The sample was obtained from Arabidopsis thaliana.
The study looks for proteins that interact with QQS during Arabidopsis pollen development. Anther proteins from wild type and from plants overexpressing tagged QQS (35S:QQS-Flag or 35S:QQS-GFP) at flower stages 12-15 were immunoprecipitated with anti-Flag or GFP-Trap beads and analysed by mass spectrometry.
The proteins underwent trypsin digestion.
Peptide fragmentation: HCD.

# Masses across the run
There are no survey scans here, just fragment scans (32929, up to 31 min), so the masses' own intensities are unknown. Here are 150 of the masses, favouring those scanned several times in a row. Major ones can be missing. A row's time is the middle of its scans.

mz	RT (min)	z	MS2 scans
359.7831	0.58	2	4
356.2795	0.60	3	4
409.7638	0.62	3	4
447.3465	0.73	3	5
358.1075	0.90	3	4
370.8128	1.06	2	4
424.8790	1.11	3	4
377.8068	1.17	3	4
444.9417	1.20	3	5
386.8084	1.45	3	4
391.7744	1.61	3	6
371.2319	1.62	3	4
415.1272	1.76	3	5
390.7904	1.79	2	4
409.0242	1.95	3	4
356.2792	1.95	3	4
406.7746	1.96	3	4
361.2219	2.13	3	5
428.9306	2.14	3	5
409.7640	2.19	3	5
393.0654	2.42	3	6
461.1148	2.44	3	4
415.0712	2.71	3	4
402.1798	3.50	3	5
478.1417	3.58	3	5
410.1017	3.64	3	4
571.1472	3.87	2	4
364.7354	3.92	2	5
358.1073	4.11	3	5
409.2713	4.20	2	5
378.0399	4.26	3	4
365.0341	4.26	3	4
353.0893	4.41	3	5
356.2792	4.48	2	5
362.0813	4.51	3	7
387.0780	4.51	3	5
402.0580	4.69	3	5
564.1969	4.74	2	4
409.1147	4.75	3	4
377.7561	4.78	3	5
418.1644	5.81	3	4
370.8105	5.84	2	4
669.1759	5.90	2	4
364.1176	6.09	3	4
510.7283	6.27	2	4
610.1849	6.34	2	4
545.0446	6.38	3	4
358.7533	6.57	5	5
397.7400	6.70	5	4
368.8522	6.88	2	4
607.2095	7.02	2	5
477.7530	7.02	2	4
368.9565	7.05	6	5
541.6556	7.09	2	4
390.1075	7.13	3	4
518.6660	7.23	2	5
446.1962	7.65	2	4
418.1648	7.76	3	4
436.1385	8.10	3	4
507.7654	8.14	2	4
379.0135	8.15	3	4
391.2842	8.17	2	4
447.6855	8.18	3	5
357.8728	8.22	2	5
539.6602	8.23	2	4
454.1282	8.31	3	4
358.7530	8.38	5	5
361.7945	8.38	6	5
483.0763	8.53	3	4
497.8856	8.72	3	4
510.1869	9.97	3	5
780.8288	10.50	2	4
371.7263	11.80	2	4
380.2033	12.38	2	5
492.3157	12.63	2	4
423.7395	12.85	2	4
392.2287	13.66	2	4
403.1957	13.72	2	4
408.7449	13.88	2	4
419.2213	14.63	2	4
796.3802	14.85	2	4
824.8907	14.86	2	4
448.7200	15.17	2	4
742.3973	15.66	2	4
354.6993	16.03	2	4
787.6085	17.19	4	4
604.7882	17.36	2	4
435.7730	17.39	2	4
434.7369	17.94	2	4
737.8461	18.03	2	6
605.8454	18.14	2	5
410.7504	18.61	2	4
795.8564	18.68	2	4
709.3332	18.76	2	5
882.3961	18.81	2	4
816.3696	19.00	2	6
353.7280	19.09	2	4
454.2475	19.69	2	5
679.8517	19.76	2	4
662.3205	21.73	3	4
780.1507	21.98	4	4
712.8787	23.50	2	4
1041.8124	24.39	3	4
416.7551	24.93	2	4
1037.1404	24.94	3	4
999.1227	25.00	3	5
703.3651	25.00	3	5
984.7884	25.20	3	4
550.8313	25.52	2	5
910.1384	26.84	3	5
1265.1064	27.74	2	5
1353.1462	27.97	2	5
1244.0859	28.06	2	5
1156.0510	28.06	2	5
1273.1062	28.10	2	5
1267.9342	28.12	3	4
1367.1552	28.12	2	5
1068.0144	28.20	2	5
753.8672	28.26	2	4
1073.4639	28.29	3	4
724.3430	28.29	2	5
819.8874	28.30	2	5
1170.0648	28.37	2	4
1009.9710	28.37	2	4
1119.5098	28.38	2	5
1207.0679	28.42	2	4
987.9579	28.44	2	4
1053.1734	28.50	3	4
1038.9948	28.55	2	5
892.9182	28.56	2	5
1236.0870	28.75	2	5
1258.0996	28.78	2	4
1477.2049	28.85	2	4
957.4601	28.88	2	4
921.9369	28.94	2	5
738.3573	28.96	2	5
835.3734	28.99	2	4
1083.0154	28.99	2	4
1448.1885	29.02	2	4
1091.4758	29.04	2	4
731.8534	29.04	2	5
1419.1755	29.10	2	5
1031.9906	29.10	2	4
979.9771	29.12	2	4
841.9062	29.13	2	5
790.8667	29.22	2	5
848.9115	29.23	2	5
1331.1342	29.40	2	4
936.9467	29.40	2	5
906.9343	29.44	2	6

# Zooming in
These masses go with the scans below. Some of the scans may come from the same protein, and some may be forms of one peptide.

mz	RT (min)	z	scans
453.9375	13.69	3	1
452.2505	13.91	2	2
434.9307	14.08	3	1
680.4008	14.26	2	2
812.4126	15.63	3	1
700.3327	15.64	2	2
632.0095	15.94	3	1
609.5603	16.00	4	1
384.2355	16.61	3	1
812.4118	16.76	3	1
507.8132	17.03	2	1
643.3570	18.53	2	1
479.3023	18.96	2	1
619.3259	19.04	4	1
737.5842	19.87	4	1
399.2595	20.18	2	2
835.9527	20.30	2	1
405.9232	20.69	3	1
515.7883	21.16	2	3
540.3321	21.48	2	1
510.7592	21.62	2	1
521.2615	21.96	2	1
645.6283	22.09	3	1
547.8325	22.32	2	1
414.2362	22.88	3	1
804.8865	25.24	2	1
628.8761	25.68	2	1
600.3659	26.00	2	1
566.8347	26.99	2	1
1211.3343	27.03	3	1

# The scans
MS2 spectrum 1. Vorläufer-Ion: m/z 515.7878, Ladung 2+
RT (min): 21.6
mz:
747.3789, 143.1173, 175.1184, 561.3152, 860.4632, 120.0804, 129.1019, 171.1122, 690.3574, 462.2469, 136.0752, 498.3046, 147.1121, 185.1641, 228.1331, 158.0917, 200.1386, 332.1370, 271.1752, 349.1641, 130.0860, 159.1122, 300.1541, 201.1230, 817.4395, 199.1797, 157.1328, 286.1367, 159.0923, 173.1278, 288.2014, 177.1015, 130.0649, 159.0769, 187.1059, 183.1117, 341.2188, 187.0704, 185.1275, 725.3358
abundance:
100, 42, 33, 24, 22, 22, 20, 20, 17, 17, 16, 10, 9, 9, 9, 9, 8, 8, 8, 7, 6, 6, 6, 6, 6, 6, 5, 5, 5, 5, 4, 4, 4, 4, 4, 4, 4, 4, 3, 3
Rank 1: GLIGEVIC(pam)R (prob. 90%)
Identified fragments: 747.3789 is y6 | 143.1173 is a2 | 175.1184 is y1 | 561.3152 is y4 | 860.4632 is y7 | 171.1122 is b2 | 690.3574 is y5 | 462.2469 is y3 | 158.0917 is y1-NH3 | 332.1370 is y2-NH3 | 349.1641 is y2 | 300.1541 is internal IGE | 286.1367 is internal GEV | 159.0769 is internal GE-CO | 341.2188 is b4 | 187.0704 is internal GE

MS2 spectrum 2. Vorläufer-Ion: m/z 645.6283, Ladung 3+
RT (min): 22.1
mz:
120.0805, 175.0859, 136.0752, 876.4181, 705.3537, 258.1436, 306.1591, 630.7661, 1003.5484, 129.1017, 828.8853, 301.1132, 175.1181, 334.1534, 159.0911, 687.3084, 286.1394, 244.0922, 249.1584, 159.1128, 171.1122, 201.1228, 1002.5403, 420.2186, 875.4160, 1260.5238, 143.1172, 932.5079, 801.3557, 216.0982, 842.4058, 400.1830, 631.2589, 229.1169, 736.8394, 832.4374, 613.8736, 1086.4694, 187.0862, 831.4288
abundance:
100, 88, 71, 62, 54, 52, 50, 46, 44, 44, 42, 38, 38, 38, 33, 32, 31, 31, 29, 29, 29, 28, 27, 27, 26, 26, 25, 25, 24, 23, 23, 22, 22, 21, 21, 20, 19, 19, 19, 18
Rank 1: FWEVIC(pam)DEHGIDSTGR (prob. 90%)
Identified fragments: 120.0805 is F immonium | 705.3537 is y7 | 306.1591 is a2 | 630.7661 is y11^2 | 175.1181 is y1 | 334.1534 is b2 | 159.0911 is W immonium | 687.3084 is y12^2 | 286.1394 is internal GID | 420.2186 is y4 | 1260.5238 is y11 | 801.3557 is y14^2 | 842.4058 is y8 | 736.8394 is y13^2 | 1086.4694 is y10

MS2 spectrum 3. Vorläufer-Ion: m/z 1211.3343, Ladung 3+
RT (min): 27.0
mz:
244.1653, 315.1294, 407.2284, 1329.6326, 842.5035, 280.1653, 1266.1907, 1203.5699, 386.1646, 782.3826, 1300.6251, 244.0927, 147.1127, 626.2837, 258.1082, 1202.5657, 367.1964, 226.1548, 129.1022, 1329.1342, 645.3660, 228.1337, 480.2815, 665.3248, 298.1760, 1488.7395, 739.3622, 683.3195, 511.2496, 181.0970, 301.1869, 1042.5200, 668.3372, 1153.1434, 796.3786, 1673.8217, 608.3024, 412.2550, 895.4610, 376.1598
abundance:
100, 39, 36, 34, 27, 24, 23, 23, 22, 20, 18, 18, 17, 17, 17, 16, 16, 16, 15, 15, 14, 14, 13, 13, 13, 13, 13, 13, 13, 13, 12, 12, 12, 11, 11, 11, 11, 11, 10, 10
Rank 1: ALVQVSYAIGVPEPLSVFVDTYGTGLIPDKEILK (prob. 60%); something else (prob. 40%)
Identified fragments: 842.5035 is y7 | 1266.1907 is y23^2 | 147.1127 is y1 | 129.1022 is y1-H2O | 1153.1434 is y21^2 | 412.2550 is b4

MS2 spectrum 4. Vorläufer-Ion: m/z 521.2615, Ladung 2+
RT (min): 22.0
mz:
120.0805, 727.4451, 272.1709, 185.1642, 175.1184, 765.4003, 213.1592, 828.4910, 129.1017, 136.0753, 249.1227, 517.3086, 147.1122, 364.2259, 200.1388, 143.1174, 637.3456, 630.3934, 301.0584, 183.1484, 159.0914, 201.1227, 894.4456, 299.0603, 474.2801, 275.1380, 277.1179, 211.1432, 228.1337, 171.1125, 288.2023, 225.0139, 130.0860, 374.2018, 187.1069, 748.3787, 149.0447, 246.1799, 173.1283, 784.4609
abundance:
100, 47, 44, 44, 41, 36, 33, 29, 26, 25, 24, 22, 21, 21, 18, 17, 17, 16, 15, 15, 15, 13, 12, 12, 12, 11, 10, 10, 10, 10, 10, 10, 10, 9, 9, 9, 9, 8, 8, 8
Rank 1: FEQYWLR (prob. 99%)
Identified fragments: 120.0805 is F immonium | 175.1184 is y1 | 765.4003 is y5 | 136.0753 is Y immonium | 249.1227 is a2 | 637.3456 is y4 | 159.0914 is W immonium | 894.4456 is y6 | 474.2801 is y3 | 277.1179 is b2 | 288.2023 is y2 | 748.3787 is y5-NH3

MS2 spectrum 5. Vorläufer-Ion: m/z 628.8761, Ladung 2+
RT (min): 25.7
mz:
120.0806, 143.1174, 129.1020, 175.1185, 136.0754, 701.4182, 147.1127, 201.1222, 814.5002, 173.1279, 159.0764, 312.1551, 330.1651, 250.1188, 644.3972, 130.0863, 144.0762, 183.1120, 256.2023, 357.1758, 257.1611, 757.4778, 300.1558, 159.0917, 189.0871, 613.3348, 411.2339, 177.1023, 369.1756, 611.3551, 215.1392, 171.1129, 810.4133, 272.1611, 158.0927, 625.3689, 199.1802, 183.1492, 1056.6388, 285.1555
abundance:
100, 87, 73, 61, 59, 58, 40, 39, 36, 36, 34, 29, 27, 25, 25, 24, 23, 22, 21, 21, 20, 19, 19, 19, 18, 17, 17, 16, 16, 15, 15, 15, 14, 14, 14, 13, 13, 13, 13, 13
Rank 1: LSELLGIE(cam)VVK (prob. 70%); something else (prob. 30%)
Identified fragments: 129.1020 is y1-H2O | 701.4182 is y6 | 147.1127 is y1 | 201.1222 is b2 | 814.5002 is y7 | 173.1279 is a2 | 312.1551 is b3-H2O | 330.1651 is b3 | 644.3972 is y5 | 130.0863 is y1-NH3 | 183.1120 is b2-H2O | 357.1758 is internal GIE(cam)

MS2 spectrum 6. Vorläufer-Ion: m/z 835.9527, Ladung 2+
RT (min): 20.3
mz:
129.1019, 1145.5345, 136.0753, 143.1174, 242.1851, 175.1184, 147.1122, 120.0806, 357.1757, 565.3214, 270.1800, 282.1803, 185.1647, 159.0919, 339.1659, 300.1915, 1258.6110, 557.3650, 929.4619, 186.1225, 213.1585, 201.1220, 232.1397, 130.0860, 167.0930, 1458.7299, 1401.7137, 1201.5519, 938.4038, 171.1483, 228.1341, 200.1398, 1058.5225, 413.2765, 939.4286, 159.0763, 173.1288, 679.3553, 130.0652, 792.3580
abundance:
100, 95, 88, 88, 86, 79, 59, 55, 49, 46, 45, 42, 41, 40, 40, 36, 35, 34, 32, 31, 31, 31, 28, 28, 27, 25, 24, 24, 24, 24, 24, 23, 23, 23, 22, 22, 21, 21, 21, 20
Rank 1: IVSLLSESYNPH(cam)VR (prob. 40%); something else (prob. 60%)
Identified fragments: 1145.5345 is y9 | 136.0753 is Y immonium | 175.1184 is y1 | 565.3214 is y4 | 282.1803 is b3-H2O | 185.1647 is a2 | 300.1915 is b3 | 1258.6110 is y10 | 929.4619 is y7 | 213.1585 is b2 | 1458.7299 is y12 | 413.2765 is b4 | 679.3553 is y5

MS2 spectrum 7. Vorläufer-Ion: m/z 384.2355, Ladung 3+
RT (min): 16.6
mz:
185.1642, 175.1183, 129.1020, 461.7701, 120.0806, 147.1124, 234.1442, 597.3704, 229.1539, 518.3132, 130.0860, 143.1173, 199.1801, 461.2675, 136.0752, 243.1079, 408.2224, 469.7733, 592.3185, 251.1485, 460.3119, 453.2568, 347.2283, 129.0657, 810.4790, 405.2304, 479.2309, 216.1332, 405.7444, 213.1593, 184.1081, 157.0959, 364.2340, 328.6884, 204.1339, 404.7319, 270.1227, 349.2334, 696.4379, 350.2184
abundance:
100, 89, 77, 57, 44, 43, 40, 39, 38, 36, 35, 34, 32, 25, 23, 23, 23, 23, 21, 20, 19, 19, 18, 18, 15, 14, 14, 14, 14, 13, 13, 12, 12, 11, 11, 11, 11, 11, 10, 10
Rank 1: LVGANVHLISK (prob. 99%)
Identified fragments: 185.1642 is a2 | 129.1020 is y1-H2O | 147.1124 is y1 | 234.1442 is y2 | 597.3704 is y5 | 130.0860 is y1-NH3 | 243.1079 is internal GAN | 469.7733 is y9^2 | 460.3119 is y4 | 347.2283 is y3 | 810.4790 is y7 | 216.1332 is y2-H2O | 405.7444 is y7^2 | 213.1593 is b2 | 364.2340 is internal HLI | 696.4379 is y6 | 350.2184 is internal VHL

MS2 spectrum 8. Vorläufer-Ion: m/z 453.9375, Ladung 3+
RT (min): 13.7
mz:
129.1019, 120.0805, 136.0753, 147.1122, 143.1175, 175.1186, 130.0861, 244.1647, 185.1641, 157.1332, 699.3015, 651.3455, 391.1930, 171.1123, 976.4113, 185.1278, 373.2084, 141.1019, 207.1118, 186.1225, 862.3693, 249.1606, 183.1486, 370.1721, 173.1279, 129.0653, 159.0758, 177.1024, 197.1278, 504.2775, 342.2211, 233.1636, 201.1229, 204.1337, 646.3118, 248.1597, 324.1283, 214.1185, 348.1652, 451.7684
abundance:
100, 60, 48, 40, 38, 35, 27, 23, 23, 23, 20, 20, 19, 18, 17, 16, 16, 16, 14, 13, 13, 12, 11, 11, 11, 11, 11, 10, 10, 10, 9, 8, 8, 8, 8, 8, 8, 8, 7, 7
Rank 1: unknown

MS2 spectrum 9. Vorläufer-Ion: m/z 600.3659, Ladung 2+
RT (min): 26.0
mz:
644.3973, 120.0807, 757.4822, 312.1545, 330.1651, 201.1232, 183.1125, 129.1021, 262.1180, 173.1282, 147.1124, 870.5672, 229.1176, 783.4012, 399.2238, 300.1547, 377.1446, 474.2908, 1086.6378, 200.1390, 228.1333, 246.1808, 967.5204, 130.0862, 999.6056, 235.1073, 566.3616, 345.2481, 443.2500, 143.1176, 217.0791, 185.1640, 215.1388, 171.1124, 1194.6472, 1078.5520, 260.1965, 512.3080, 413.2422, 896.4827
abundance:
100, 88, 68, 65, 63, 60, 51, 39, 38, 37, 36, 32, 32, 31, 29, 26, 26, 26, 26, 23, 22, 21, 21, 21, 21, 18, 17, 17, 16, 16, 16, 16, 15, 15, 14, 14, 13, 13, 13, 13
Rank 1: LSELLGIEVVK (prob. 99%)
Identified fragments: 644.3973 is y6 | 757.4822 is y7 | 312.1545 is b3-H2O | 330.1651 is b3 | 201.1232 is b2 | 183.1125 is b2-H2O | 129.1021 is y1-H2O | 173.1282 is a2 | 147.1124 is y1 | 870.5672 is y8 | 229.1176 is internal EV | 399.2238 is internal GIEV | 300.1547 is internal GIE | 474.2908 is y4 | 1086.6378 is y10 | 246.1808 is y2 | 130.0862 is y1-NH3 | 999.6056 is y9 | 345.2481 is y3 | 443.2500 is b4 | 143.1176 is internal LG-CO | 171.1124 is internal LG

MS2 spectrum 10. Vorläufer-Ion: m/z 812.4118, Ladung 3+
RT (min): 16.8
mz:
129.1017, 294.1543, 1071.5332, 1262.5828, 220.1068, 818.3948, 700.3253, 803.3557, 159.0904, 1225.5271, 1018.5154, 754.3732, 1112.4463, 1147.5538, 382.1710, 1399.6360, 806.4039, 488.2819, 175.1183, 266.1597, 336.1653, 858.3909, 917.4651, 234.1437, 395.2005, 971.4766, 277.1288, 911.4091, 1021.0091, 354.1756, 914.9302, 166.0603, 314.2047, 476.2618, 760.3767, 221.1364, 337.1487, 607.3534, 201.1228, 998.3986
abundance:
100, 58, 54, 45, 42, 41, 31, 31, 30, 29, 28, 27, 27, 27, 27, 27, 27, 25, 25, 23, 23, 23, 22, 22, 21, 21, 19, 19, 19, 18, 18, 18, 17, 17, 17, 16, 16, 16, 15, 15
Rank 1: VH(cam)TVLISTQHDETVTNDEIAR (prob. 65%); (cam)-VHTVLISTQHDETVTNDEIAR (prob. 5%); something else (prob. 30%)
Identified fragments, assuming the first: 294.1543 is b2 | 1071.5332 is y19^2 | 1262.5828 is y11 | 818.3948 is y7 | 700.3253 is y12^2 | 1018.5154 is y9 | 1147.5538 is y10 | 1399.6360 is y12 | 806.4039 is parent-H2O^3 | 488.2819 is y4 | 175.1183 is y1 | 266.1597 is a2 | 858.3909 is y15^2 | 917.4651 is y8 | 395.2005 is b3 | 971.4766 is y17^2 | 1021.0091 is y18^2 | 914.9302 is y16^2 | 314.2047 is internal TVL | 476.2618 is b4-H2O | 607.3534 is b5 | 201.1228 is internal TV

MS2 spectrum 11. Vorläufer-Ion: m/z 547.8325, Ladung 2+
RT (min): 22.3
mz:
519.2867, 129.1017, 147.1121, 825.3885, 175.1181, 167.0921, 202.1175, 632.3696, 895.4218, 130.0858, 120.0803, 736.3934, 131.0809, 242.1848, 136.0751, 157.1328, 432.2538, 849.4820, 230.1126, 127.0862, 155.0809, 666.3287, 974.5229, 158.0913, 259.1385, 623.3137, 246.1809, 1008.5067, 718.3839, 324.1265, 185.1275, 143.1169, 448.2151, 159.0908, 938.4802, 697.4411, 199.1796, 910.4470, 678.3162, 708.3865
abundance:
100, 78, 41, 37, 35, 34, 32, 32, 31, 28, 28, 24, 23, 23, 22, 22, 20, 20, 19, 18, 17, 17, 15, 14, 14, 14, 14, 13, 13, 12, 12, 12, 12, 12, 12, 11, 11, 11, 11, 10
Rank 1: (cam)-HEVLSLLVK (prob. 30%); H(cam)EVLSLLVK (prob. 25%); HE(cam)VLSLLVK (prob. 20%); something else (prob. 25%)
Identified fragments, assuming the first: 129.1017 is y1-H2O | 147.1121 is y1 | 167.0921 is a1 | 130.0858 is y1-NH3 | 736.3934 is b6 | 849.4820 is b7 | 623.3137 is b5 | 246.1809 is y2 | 718.3839 is b6-H2O | 324.1265 is b2

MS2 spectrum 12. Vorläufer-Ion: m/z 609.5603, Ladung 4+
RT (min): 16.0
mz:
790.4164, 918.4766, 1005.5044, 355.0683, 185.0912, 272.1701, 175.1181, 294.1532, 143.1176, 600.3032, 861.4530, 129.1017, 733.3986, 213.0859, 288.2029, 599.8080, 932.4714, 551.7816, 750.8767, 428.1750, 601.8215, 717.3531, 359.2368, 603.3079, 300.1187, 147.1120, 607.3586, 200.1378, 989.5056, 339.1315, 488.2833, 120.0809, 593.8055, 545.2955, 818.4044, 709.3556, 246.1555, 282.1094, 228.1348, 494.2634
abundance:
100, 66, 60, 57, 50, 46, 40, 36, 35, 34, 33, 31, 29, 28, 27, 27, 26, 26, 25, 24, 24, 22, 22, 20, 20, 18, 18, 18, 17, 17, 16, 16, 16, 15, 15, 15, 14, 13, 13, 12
Rank 1: VH(cam)TVLISTQHDETVTNDEIAR (prob. 50%); (cam)-VHTVLISTQHDETVTNDEIAR (prob. 25%); something else (prob. 25%)
Identified fragments, assuming the first: 175.1181 is y1 | 294.1532 is b2 | 750.8767 is b13-H2O^2 | 717.3531 is y6 | 359.2368 is y3 | 603.3079 is y5 | 607.3586 is b5 | 488.2833 is y4 | 818.4044 is y7 | 709.3556 is b12^2 | 246.1555 is y2 | 494.2634 is b4

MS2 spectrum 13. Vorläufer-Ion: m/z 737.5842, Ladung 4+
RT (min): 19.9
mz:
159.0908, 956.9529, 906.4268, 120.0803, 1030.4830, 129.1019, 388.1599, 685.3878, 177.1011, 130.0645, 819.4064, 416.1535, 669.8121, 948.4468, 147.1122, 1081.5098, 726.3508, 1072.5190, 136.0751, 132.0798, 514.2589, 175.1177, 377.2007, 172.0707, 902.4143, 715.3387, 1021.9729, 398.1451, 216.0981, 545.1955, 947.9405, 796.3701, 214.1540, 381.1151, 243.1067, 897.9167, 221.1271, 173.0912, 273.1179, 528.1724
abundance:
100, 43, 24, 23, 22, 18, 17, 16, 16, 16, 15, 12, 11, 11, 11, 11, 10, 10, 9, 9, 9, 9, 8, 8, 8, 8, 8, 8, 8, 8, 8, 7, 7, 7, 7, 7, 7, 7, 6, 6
Rank 1: no peptide assigned

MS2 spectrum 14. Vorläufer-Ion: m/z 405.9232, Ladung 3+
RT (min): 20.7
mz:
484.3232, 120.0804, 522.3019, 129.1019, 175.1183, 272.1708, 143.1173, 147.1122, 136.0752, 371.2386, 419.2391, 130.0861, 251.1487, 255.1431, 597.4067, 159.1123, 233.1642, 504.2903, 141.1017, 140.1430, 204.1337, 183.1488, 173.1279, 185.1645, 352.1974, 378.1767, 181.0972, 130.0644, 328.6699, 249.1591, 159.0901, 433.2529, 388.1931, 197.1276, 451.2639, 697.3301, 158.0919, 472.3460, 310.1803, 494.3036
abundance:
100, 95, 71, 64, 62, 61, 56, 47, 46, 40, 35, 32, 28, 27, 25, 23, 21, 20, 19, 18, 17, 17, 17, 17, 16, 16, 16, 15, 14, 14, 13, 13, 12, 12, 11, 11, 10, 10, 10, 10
Rank 1: LHTVAPLLVPR (prob. 99%)
Identified fragments: 484.3232 is y4 | 522.3019 is b5 | 175.1183 is y1 | 272.1708 is y2 | 371.2386 is y3 | 251.1487 is b2 | 255.1431 is y2-NH3 | 597.4067 is y5 | 504.2903 is b5-H2O | 352.1974 is b3 | 433.2529 is b4-H2O | 197.1276 is internal VP | 451.2639 is b4 | 158.0919 is y1-NH3 | 310.1803 is b6^2 | 494.3036 is a5

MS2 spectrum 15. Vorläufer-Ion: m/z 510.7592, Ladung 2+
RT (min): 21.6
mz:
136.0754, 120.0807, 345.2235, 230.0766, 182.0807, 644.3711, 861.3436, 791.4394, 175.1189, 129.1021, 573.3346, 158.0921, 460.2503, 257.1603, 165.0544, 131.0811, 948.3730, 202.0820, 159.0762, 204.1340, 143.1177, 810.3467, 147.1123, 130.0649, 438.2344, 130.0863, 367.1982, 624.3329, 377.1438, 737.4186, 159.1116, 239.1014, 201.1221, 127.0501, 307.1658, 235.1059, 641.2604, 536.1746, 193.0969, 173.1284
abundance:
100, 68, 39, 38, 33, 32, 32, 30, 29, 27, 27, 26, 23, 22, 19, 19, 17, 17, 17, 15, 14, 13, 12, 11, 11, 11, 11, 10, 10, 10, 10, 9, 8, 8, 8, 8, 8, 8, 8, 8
Rank 1: (cam)-GDFAIDIGR (prob. 60%); GD(cam)FAIDIGR (prob. 15%); something else (prob. 25%)
Identified fragments, assuming the first: 120.0807 is F immonium | 345.2235 is y3 | 230.0766 is b2 | 644.3711 is y6 | 791.4394 is y7 | 175.1189 is y1 | 573.3346 is y5 | 158.0921 is y1-NH3 | 460.2503 is y4 | 202.0820 is a2 | 377.1438 is b3

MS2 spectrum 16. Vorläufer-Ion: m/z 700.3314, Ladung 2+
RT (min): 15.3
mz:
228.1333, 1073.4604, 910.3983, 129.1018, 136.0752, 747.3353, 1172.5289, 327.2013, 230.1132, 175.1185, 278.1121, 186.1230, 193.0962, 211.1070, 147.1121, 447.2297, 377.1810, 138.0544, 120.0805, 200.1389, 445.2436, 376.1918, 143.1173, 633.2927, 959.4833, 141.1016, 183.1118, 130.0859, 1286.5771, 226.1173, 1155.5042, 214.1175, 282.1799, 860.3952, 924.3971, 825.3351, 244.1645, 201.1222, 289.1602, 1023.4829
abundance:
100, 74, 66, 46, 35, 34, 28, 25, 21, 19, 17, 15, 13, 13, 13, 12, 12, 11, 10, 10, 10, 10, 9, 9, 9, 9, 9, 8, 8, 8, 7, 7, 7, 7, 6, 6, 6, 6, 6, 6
Rank 1: INVYYNE(cam)ASGGR (prob. 90%)
Identified fragments: 228.1333 is b2 | 1073.4604 is y9 | 910.3983 is y8 | 136.0752 is Y immonium | 747.3353 is y7 | 1172.5289 is y10 | 327.2013 is b3 | 175.1185 is y1 | 278.1121 is internal YN | 186.1230 is internal NV-CO | 211.1070 is b2-NH3 | 447.2297 is y5 | 377.1810 is internal NVY | 200.1389 is a2 | 376.1918 is y4 | 633.2927 is y6 | 1286.5771 is y11 | 1155.5042 is y10-NH3 | 214.1175 is internal NV | 289.1602 is y3

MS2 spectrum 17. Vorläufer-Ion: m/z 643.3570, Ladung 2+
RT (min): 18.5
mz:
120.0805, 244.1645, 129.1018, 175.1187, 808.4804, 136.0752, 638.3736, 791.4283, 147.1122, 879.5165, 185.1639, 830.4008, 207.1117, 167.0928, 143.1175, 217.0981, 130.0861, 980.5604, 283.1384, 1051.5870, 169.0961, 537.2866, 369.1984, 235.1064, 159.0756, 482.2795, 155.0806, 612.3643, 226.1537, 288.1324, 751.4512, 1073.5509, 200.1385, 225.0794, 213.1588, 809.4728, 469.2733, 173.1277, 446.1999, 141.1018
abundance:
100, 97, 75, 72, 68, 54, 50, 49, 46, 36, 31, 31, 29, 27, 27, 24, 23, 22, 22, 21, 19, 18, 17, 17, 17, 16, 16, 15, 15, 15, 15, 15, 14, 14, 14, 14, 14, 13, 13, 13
Rank 1: FSATAGLGVIH(cam)R (prob. 90%)
Identified fragments: 120.0805 is F immonium | 175.1187 is y1 | 808.4804 is y7 | 638.3736 is y5 | 879.5165 is y8 | 185.1639 is internal VI-CO | 207.1117 is a2 | 217.0981 is b2-H2O | 980.5604 is y9 | 1051.5870 is y10 | 369.1984 is y2 | 235.1064 is b2 | 159.0756 is internal SA | 482.2795 is y3 | 288.1324 is b3-H2O | 751.4512 is y6 | 213.1588 is internal VI

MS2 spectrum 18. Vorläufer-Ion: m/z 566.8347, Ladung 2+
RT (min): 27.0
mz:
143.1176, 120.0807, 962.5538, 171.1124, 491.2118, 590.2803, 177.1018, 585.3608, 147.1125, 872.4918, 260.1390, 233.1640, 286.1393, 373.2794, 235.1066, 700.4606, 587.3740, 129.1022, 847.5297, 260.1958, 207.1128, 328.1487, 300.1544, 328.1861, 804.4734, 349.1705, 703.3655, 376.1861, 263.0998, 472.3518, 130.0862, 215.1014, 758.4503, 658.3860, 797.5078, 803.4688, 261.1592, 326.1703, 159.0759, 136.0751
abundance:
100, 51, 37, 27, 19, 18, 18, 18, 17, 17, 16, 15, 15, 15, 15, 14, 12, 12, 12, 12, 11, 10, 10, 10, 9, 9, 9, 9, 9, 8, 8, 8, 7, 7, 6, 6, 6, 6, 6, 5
Rank 1: AVDFLDVLLK (prob. 99%)
Identified fragments: 143.1176 is a2 | 120.0807 is F immonium | 962.5538 is y8 | 171.1124 is b2 | 491.2118 is internal DFLD | 147.1125 is y1 | 233.1640 is internal FL-CO | 286.1393 is b3 | 373.2794 is y3 | 235.1066 is internal DF-CO | 700.4606 is y6 | 587.3740 is y5 | 129.1022 is y1-H2O | 847.5297 is y7 | 260.1958 is y2 | 328.1861 is internal LDV | 376.1861 is internal DFL | 263.0998 is internal DF | 472.3518 is y4 | 130.0862 is y1-NH3 | 215.1014 is internal VD | 261.1592 is internal FL

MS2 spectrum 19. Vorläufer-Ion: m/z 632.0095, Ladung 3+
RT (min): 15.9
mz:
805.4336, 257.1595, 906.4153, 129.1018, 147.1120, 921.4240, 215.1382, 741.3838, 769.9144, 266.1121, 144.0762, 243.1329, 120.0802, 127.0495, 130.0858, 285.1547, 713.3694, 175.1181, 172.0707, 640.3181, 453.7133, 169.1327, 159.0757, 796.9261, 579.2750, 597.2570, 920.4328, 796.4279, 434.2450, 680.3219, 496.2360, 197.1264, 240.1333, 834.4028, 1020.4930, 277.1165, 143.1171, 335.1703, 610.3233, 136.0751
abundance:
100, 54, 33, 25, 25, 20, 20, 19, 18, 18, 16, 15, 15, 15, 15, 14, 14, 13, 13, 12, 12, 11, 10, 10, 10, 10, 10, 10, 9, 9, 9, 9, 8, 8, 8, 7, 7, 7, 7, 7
Rank 1: (cam)-NIAIGRPDEATRPDALK (prob. 35%); something else (prob. 65%)
Identified fragments: 805.4336 is y15^2 | 257.1595 is a2 | 129.1018 is y1-H2O | 147.1120 is y1 | 769.9144 is y14^2 | 144.0762 is a1 | 130.0858 is y1-NH3 | 285.1547 is b2 | 713.3694 is y13^2 | 172.0707 is b1 | 796.9261 is y15-NH3^2 | 796.4279 is y15-H2O^2

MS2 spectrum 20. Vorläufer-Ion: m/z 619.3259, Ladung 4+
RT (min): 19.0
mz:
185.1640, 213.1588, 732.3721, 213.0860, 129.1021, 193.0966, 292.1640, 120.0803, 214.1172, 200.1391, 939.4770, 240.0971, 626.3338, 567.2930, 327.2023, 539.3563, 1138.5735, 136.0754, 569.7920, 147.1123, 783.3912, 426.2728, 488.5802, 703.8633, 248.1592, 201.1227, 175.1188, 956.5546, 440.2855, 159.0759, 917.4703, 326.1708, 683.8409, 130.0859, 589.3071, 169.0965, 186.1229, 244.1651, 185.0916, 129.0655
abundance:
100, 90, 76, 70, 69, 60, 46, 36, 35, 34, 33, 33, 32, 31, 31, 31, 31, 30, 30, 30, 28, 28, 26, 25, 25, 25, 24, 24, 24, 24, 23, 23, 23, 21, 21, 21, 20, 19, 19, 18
Rank 1: VLVNIEQQSPDIAQGVH(cam)GHFTK (prob. 60%); VLVNIEQQSPDIAQGVHGH(cam)FTK (prob. 10%); something else (prob. 30%)
Identified fragments, assuming the first: 185.1640 is a2 | 213.1588 is b2 | 732.3721 is y13^2 | 213.0860 is internal PD | 129.1021 is y1-H2O | 120.0803 is F immonium | 214.1172 is internal VN | 939.4770 is y8 | 626.3338 is y11^2 | 327.2023 is internal LVN | 539.3563 is b5 | 1138.5735 is y10 | 569.7920 is y10^2 | 147.1123 is y1 | 783.3912 is y6 | 426.2728 is b4 | 488.5802 is y13^3 | 248.1592 is y2 | 440.2855 is internal LVNI | 326.1708 is internal PDI | 683.8409 is y12^2 | 130.0859 is y1-NH3 | 589.3071 is y5 | 186.1229 is internal VN-CO | 185.0916 is internal SP

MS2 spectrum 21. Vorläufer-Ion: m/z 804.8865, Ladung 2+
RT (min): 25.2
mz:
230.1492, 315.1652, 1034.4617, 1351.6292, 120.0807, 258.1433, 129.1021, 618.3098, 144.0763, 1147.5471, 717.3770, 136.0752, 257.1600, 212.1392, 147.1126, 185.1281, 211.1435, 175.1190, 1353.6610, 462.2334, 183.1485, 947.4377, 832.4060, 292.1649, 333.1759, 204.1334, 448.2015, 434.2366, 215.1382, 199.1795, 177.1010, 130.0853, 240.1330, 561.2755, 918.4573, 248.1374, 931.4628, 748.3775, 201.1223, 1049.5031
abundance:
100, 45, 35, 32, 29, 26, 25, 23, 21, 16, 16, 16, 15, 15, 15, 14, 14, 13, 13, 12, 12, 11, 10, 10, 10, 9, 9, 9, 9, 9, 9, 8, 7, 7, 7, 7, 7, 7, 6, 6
Rank 1: (cam)-SIGFISDDVGLDADK (prob. 70%); something else (prob. 30%)
Identified fragments: 230.1492 is a2 | 315.1652 is b3 | 1034.4617 is y10 | 1351.6292 is y13 | 120.0807 is F immonium | 258.1433 is b2 | 129.1021 is y1-H2O | 618.3098 is y6 | 1147.5471 is y11 | 717.3770 is y7 | 147.1126 is y1 | 462.2334 is b4 | 947.4377 is y9 | 832.4060 is y8 | 333.1759 is y3 | 448.2015 is y4 | 434.2366 is a4 | 130.0853 is y1-NH3 | 240.1330 is b2-H2O | 201.1223 is internal IS

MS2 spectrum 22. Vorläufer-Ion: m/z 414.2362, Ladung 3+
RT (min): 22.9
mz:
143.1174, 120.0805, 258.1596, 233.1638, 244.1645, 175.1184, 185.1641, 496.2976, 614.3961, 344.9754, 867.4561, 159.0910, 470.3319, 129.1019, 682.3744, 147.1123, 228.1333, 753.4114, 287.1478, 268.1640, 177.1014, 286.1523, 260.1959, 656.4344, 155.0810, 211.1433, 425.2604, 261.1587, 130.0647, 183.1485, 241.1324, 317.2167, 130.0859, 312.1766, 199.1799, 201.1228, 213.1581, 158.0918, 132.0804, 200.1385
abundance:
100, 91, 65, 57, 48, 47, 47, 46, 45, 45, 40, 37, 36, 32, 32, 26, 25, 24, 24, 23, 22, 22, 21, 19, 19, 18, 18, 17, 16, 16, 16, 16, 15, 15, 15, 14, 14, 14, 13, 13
Rank 1: IFINAWAIHR (prob. 99%)
Identified fragments: 120.0805 is F immonium | 233.1638 is a2 | 175.1184 is y1 | 496.2976 is y4 | 867.4561 is y7 | 159.0910 is W immonium | 682.3744 is y5 | 753.4114 is y6 | 425.2604 is y3 | 261.1587 is b2 | 312.1766 is y2 | 158.0918 is y1-NH3

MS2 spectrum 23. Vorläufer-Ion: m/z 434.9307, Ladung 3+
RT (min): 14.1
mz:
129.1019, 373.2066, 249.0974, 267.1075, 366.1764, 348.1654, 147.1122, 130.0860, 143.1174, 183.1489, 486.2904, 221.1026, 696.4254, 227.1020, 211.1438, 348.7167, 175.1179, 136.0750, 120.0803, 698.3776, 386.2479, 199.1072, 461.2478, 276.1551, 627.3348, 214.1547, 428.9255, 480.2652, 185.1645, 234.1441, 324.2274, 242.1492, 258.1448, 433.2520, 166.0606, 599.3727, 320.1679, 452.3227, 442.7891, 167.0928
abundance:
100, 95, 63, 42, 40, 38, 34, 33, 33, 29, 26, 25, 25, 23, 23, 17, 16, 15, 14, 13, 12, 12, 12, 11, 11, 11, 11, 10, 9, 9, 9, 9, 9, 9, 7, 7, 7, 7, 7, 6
Rank 1: EHVIKPIIPEK (prob. 99%)
Identified fragments: 129.1019 is y1-H2O | 373.2066 is y3 | 249.0974 is b2-H2O | 267.1075 is b2 | 366.1764 is b3 | 348.1654 is b3-H2O | 147.1122 is y1 | 130.0860 is y1-NH3 | 183.1489 is internal PI-CO | 486.2904 is y4 | 696.4254 is y6 | 227.1020 is internal PE | 211.1438 is internal PI | 348.7167 is y6^2 | 199.1072 is internal PE-CO | 461.2478 is b4-H2O | 276.1551 is y2 | 428.9255 is parent-H2O^3 | 324.2274 is internal PII | 258.1448 is y2-H2O | 599.3727 is y5 | 452.3227 is internal IKPI

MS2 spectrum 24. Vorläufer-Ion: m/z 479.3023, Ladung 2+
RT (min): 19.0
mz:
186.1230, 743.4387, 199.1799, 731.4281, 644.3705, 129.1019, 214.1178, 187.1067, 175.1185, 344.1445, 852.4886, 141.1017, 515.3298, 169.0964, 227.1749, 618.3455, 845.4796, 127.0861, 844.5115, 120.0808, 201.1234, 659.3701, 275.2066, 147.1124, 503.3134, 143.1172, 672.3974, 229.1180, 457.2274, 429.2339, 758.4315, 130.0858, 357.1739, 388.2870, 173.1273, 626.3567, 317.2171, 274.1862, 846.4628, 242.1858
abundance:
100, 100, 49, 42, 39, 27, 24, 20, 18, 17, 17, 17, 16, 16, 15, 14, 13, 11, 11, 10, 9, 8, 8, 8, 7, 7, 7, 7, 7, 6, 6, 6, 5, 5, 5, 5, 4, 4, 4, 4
Rank 1: LLLDDLKK (prob. 99%)
Identified fragments: 199.1799 is a2 | 731.4281 is y6 | 129.1019 is y1-H2O | 344.1445 is internal LDD | 227.1749 is b2 | 618.3455 is y5 | 844.5115 is y7 | 275.2066 is y2 | 147.1124 is y1 | 503.3134 is y4 | 457.2274 is internal LLDD | 130.0858 is y1-NH3 | 388.2870 is y3

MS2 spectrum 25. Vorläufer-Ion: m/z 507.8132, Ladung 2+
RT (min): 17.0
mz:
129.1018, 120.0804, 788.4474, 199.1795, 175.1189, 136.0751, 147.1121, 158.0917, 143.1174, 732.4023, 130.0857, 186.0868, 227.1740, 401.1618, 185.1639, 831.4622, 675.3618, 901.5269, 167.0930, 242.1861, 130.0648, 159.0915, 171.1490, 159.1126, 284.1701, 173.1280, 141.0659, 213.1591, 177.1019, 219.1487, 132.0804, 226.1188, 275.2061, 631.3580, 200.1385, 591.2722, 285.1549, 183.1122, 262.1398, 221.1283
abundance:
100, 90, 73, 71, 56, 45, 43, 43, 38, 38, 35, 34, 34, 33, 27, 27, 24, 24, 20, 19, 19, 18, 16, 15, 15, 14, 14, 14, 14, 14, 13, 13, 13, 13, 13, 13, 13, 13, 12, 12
Rank 1: LLLD(cam)DLKK (prob. 35%); LLLDD(cam)LKK (prob. 35%); something else (prob. 30%)
Identified fragments, assuming the first: 129.1018 is y1-H2O | 788.4474 is y6 | 199.1795 is a2 | 147.1121 is y1 | 130.0857 is y1-NH3 | 227.1740 is b2 | 401.1618 is internal LD(cam)D | 675.3618 is y5 | 901.5269 is y7 | 275.2061 is y2

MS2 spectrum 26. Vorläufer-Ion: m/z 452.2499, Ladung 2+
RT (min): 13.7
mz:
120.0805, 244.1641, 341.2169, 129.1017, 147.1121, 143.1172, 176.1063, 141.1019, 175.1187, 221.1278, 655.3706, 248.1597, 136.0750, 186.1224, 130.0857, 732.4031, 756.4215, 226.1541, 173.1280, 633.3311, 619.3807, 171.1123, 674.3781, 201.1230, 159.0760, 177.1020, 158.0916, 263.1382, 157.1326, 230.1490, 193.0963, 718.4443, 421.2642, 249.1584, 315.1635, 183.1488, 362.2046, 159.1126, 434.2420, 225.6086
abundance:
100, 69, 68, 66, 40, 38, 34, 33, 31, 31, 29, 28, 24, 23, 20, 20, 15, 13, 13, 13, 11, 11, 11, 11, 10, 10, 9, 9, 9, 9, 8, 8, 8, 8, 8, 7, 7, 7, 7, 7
Rank 1: FTSNLPPK (prob. 90%)
Identified fragments: 120.0805 is F immonium | 244.1641 is y2 | 341.2169 is y3 | 129.1017 is y1-H2O | 147.1121 is y1 | 221.1278 is a2 | 655.3706 is y6 | 130.0857 is y1-NH3 | 756.4215 is y7 | 226.1541 is y2-H2O | 315.1635 is internal SNL

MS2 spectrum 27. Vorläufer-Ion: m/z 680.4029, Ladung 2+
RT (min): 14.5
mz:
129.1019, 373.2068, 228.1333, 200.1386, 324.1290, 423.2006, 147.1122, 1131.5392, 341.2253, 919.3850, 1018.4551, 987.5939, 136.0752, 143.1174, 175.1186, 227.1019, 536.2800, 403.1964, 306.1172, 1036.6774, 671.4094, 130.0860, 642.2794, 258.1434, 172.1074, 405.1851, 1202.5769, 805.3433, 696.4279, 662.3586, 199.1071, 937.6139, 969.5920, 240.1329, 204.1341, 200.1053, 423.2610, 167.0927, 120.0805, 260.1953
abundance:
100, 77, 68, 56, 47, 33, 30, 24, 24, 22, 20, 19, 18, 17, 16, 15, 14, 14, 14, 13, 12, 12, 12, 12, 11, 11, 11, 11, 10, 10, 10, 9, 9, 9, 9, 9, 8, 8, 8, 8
Rank 1: EH(cam)VIKPIIPEK (prob. 45%); (cam)-EHVIKPIIPEK (prob. 15%); E(cam)HVIKPIIPEK (prob. 15%); something else (prob. 25%)
Identified fragments, assuming the first: 129.1019 is y1-H2O | 373.2068 is y3 | 324.1290 is b2 | 423.2006 is b3 | 147.1122 is y1 | 987.5939 is b8 | 536.2800 is b4 | 306.1172 is b2-H2O | 1036.6774 is y9 | 130.0860 is y1-NH3 | 258.1434 is y2-H2O | 405.1851 is b3-H2O | 696.4279 is y6 | 969.5920 is b8-H2O

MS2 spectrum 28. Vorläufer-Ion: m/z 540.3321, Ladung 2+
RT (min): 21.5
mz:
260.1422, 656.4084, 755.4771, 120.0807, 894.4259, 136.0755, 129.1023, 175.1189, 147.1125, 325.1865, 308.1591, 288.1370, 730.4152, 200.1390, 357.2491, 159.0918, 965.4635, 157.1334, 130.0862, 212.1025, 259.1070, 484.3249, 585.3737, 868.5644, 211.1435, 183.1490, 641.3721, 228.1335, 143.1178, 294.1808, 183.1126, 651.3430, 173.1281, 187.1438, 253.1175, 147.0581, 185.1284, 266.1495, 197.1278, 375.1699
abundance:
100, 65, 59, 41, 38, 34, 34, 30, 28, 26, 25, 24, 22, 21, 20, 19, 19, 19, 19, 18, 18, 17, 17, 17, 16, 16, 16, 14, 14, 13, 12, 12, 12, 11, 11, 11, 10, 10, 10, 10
Rank 1: NPLVATPVLR (prob. 99%)
Identified fragments: 656.4084 is y6 | 755.4771 is y7 | 175.1189 is y1 | 325.1865 is b3 | 308.1591 is b3-NH3 | 212.1025 is b2 | 484.3249 is y4 | 585.3737 is y5 | 868.5644 is y8

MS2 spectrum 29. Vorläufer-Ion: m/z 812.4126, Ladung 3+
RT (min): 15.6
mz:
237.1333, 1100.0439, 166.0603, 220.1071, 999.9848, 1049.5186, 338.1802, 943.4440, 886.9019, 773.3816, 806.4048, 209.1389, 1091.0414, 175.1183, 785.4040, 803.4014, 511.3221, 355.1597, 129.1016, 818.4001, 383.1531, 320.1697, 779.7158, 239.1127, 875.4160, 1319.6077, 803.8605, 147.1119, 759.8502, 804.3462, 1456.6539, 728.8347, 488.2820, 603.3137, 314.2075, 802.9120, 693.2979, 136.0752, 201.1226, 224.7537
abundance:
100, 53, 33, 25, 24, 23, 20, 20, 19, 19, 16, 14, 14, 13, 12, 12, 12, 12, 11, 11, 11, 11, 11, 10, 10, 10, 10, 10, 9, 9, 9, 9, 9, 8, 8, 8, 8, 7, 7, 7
Rank 1: VHTVLISTQHD(cam)ETVTNDEIAR (prob. 30%); VHTVLISTQHDE(cam)TVTNDEIAR (prob. 25%); VHTVLISTQHDETVTND(cam)EIAR (prob. 10%); something else (prob. 35%)
Identified fragments, assuming the first: 237.1333 is b2 | 1100.0439 is y19^2 | 999.9848 is y17^2 | 1049.5186 is y18^2 | 338.1802 is b3 | 943.4440 is y16^2 | 886.9019 is y15^2 | 806.4048 is parent-H2O^3 | 209.1389 is a2 | 1091.0414 is y19-H2O^2 | 175.1183 is y1 | 818.4001 is y7 | 320.1697 is b3-H2O | 239.1127 is internal HT | 1319.6077 is y11 | 1456.6539 is y12 | 728.8347 is y12^2 | 488.2820 is y4 | 314.2075 is internal TVL | 201.1226 is internal TV

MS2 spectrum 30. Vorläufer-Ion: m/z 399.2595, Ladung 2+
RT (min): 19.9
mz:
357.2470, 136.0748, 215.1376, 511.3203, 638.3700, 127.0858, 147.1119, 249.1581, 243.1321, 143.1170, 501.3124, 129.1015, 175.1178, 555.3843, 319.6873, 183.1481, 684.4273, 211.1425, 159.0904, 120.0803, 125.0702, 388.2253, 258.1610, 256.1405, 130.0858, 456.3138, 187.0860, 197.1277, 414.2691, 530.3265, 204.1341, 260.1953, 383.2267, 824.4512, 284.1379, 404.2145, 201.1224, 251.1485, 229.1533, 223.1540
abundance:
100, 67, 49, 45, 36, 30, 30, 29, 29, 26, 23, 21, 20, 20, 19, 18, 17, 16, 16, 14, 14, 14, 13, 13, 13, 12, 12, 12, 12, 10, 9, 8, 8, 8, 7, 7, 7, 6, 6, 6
Rank 1: LEVVPLK (prob. 99%)
Identified fragments: 357.2470 is y3 | 215.1376 is a2 | 147.1119 is y1 | 243.1321 is b2 | 129.1015 is y1-H2O | 555.3843 is y5 | 684.4273 is y6 | 130.0858 is y1-NH3 | 456.3138 is y4 | 260.1953 is y2

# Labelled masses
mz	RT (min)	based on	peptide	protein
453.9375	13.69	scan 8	not assigned	-
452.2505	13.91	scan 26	FTSNLPPK	RPL35AA (or a close relative)
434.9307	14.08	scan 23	EHVIKPIIPEK	SAM2
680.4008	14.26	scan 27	EH(cam)VIKPIIPEK (only a guess)	SAM2, if the peptide is right
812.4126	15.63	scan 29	VHTVLISTQHD(cam)ETVTNDEIAR (only a guess)	SAM2 (or a close relative), if the peptide is right
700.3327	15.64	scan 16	INVYYNE(cam)ASGGR	TUBB5 (or a close relative)
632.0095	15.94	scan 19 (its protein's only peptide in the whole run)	(cam)-NIAIGRPDEATRPDALK (only a guess)	TIP1-1, if the peptide is right (rests on one peptide)
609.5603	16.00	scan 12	VH(cam)TVLISTQHDETVTNDEIAR (uncertain)	SAM2 (or a close relative), if the peptide is right
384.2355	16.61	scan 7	LVGANVHLISK	DCD
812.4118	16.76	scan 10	VH(cam)TVLISTQHDETVTNDEIAR (uncertain)	SAM2 (or a close relative), if the peptide is right
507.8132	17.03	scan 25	LLLD(cam)DLKK (only a guess)	PORB (or a close relative), if the peptide is right
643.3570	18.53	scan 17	FSATAGLGVIH(cam)R	RPN2A (or a close relative)
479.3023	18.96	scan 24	LLLDDLKK	PORB (or a close relative)
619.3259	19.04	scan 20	VLVNIEQQSPDIAQGVH(cam)GHFTK (uncertain)	SAM2 (or a close relative), if the peptide is right
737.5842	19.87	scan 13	not assigned	-
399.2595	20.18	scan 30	LEVVPLK	CK1
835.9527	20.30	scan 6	IVSLLSESYNPH(cam)VR (only a guess)	RPN2A (or a close relative), if the peptide is right
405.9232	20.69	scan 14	LHTVAPLLVPR	Cytochrome P450 (A0A5S9YBK7)
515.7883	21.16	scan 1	GLIGEVIC(pam)R	NDK1
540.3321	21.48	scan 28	NPLVATPVLR	Cytochrome P450 (A0A5S9YBK7)
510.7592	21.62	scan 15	(cam)-GDFAIDIGR (uncertain)	NDK1, if the peptide is right
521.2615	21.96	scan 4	FEQYWLR	CK1
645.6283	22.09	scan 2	FWEVIC(pam)DEHGIDSTGR	TUBB5
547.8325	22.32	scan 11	(cam)-HEVLSLLVK (only a guess)	RPN2A, if the peptide is right
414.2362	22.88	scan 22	IFINAWAIHR	Cytochrome P450 (A0A5S9YBK7)
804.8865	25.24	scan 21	(cam)-SIGFISDDVGLDADK (uncertain)	SAM2, if the peptide is right
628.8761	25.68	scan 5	LSELLGIE(cam)VVK (uncertain)	At1g56190, if the peptide is right
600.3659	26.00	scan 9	LSELLGIEVVK	At1g56190
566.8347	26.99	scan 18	AVDFLDVLLK	Cytochrome P450 (A0A5S9YBK7)
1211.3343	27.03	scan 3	ALVQVSYAIGVPEPLSVFVDTYGTGLIPDKEILK (uncertain)	SAM2, if the peptide is right

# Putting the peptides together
- Scans 2 and 16: 2 peptides of Tubulin beta-5 chain (TUBB5, P29513). These scans cover residues 20-35 and 48-59 of its 449 residues. 1 of the peptides could also come from a close relative.
- Scans 4 and 30: 2 peptides of Probable choline kinase 1 (CK1, Q9M9H6). These scans cover residues 40-46 and 333-339 of its 346 residues.
- Scans 14, 18, 22 and 28: 4 peptides of Cytochrome P450 (C24_LOCUS24512, A0A5S9YBK7). These scans cover residues 283-292, 379-389, 408-417 and 502-511 of its 519 residues.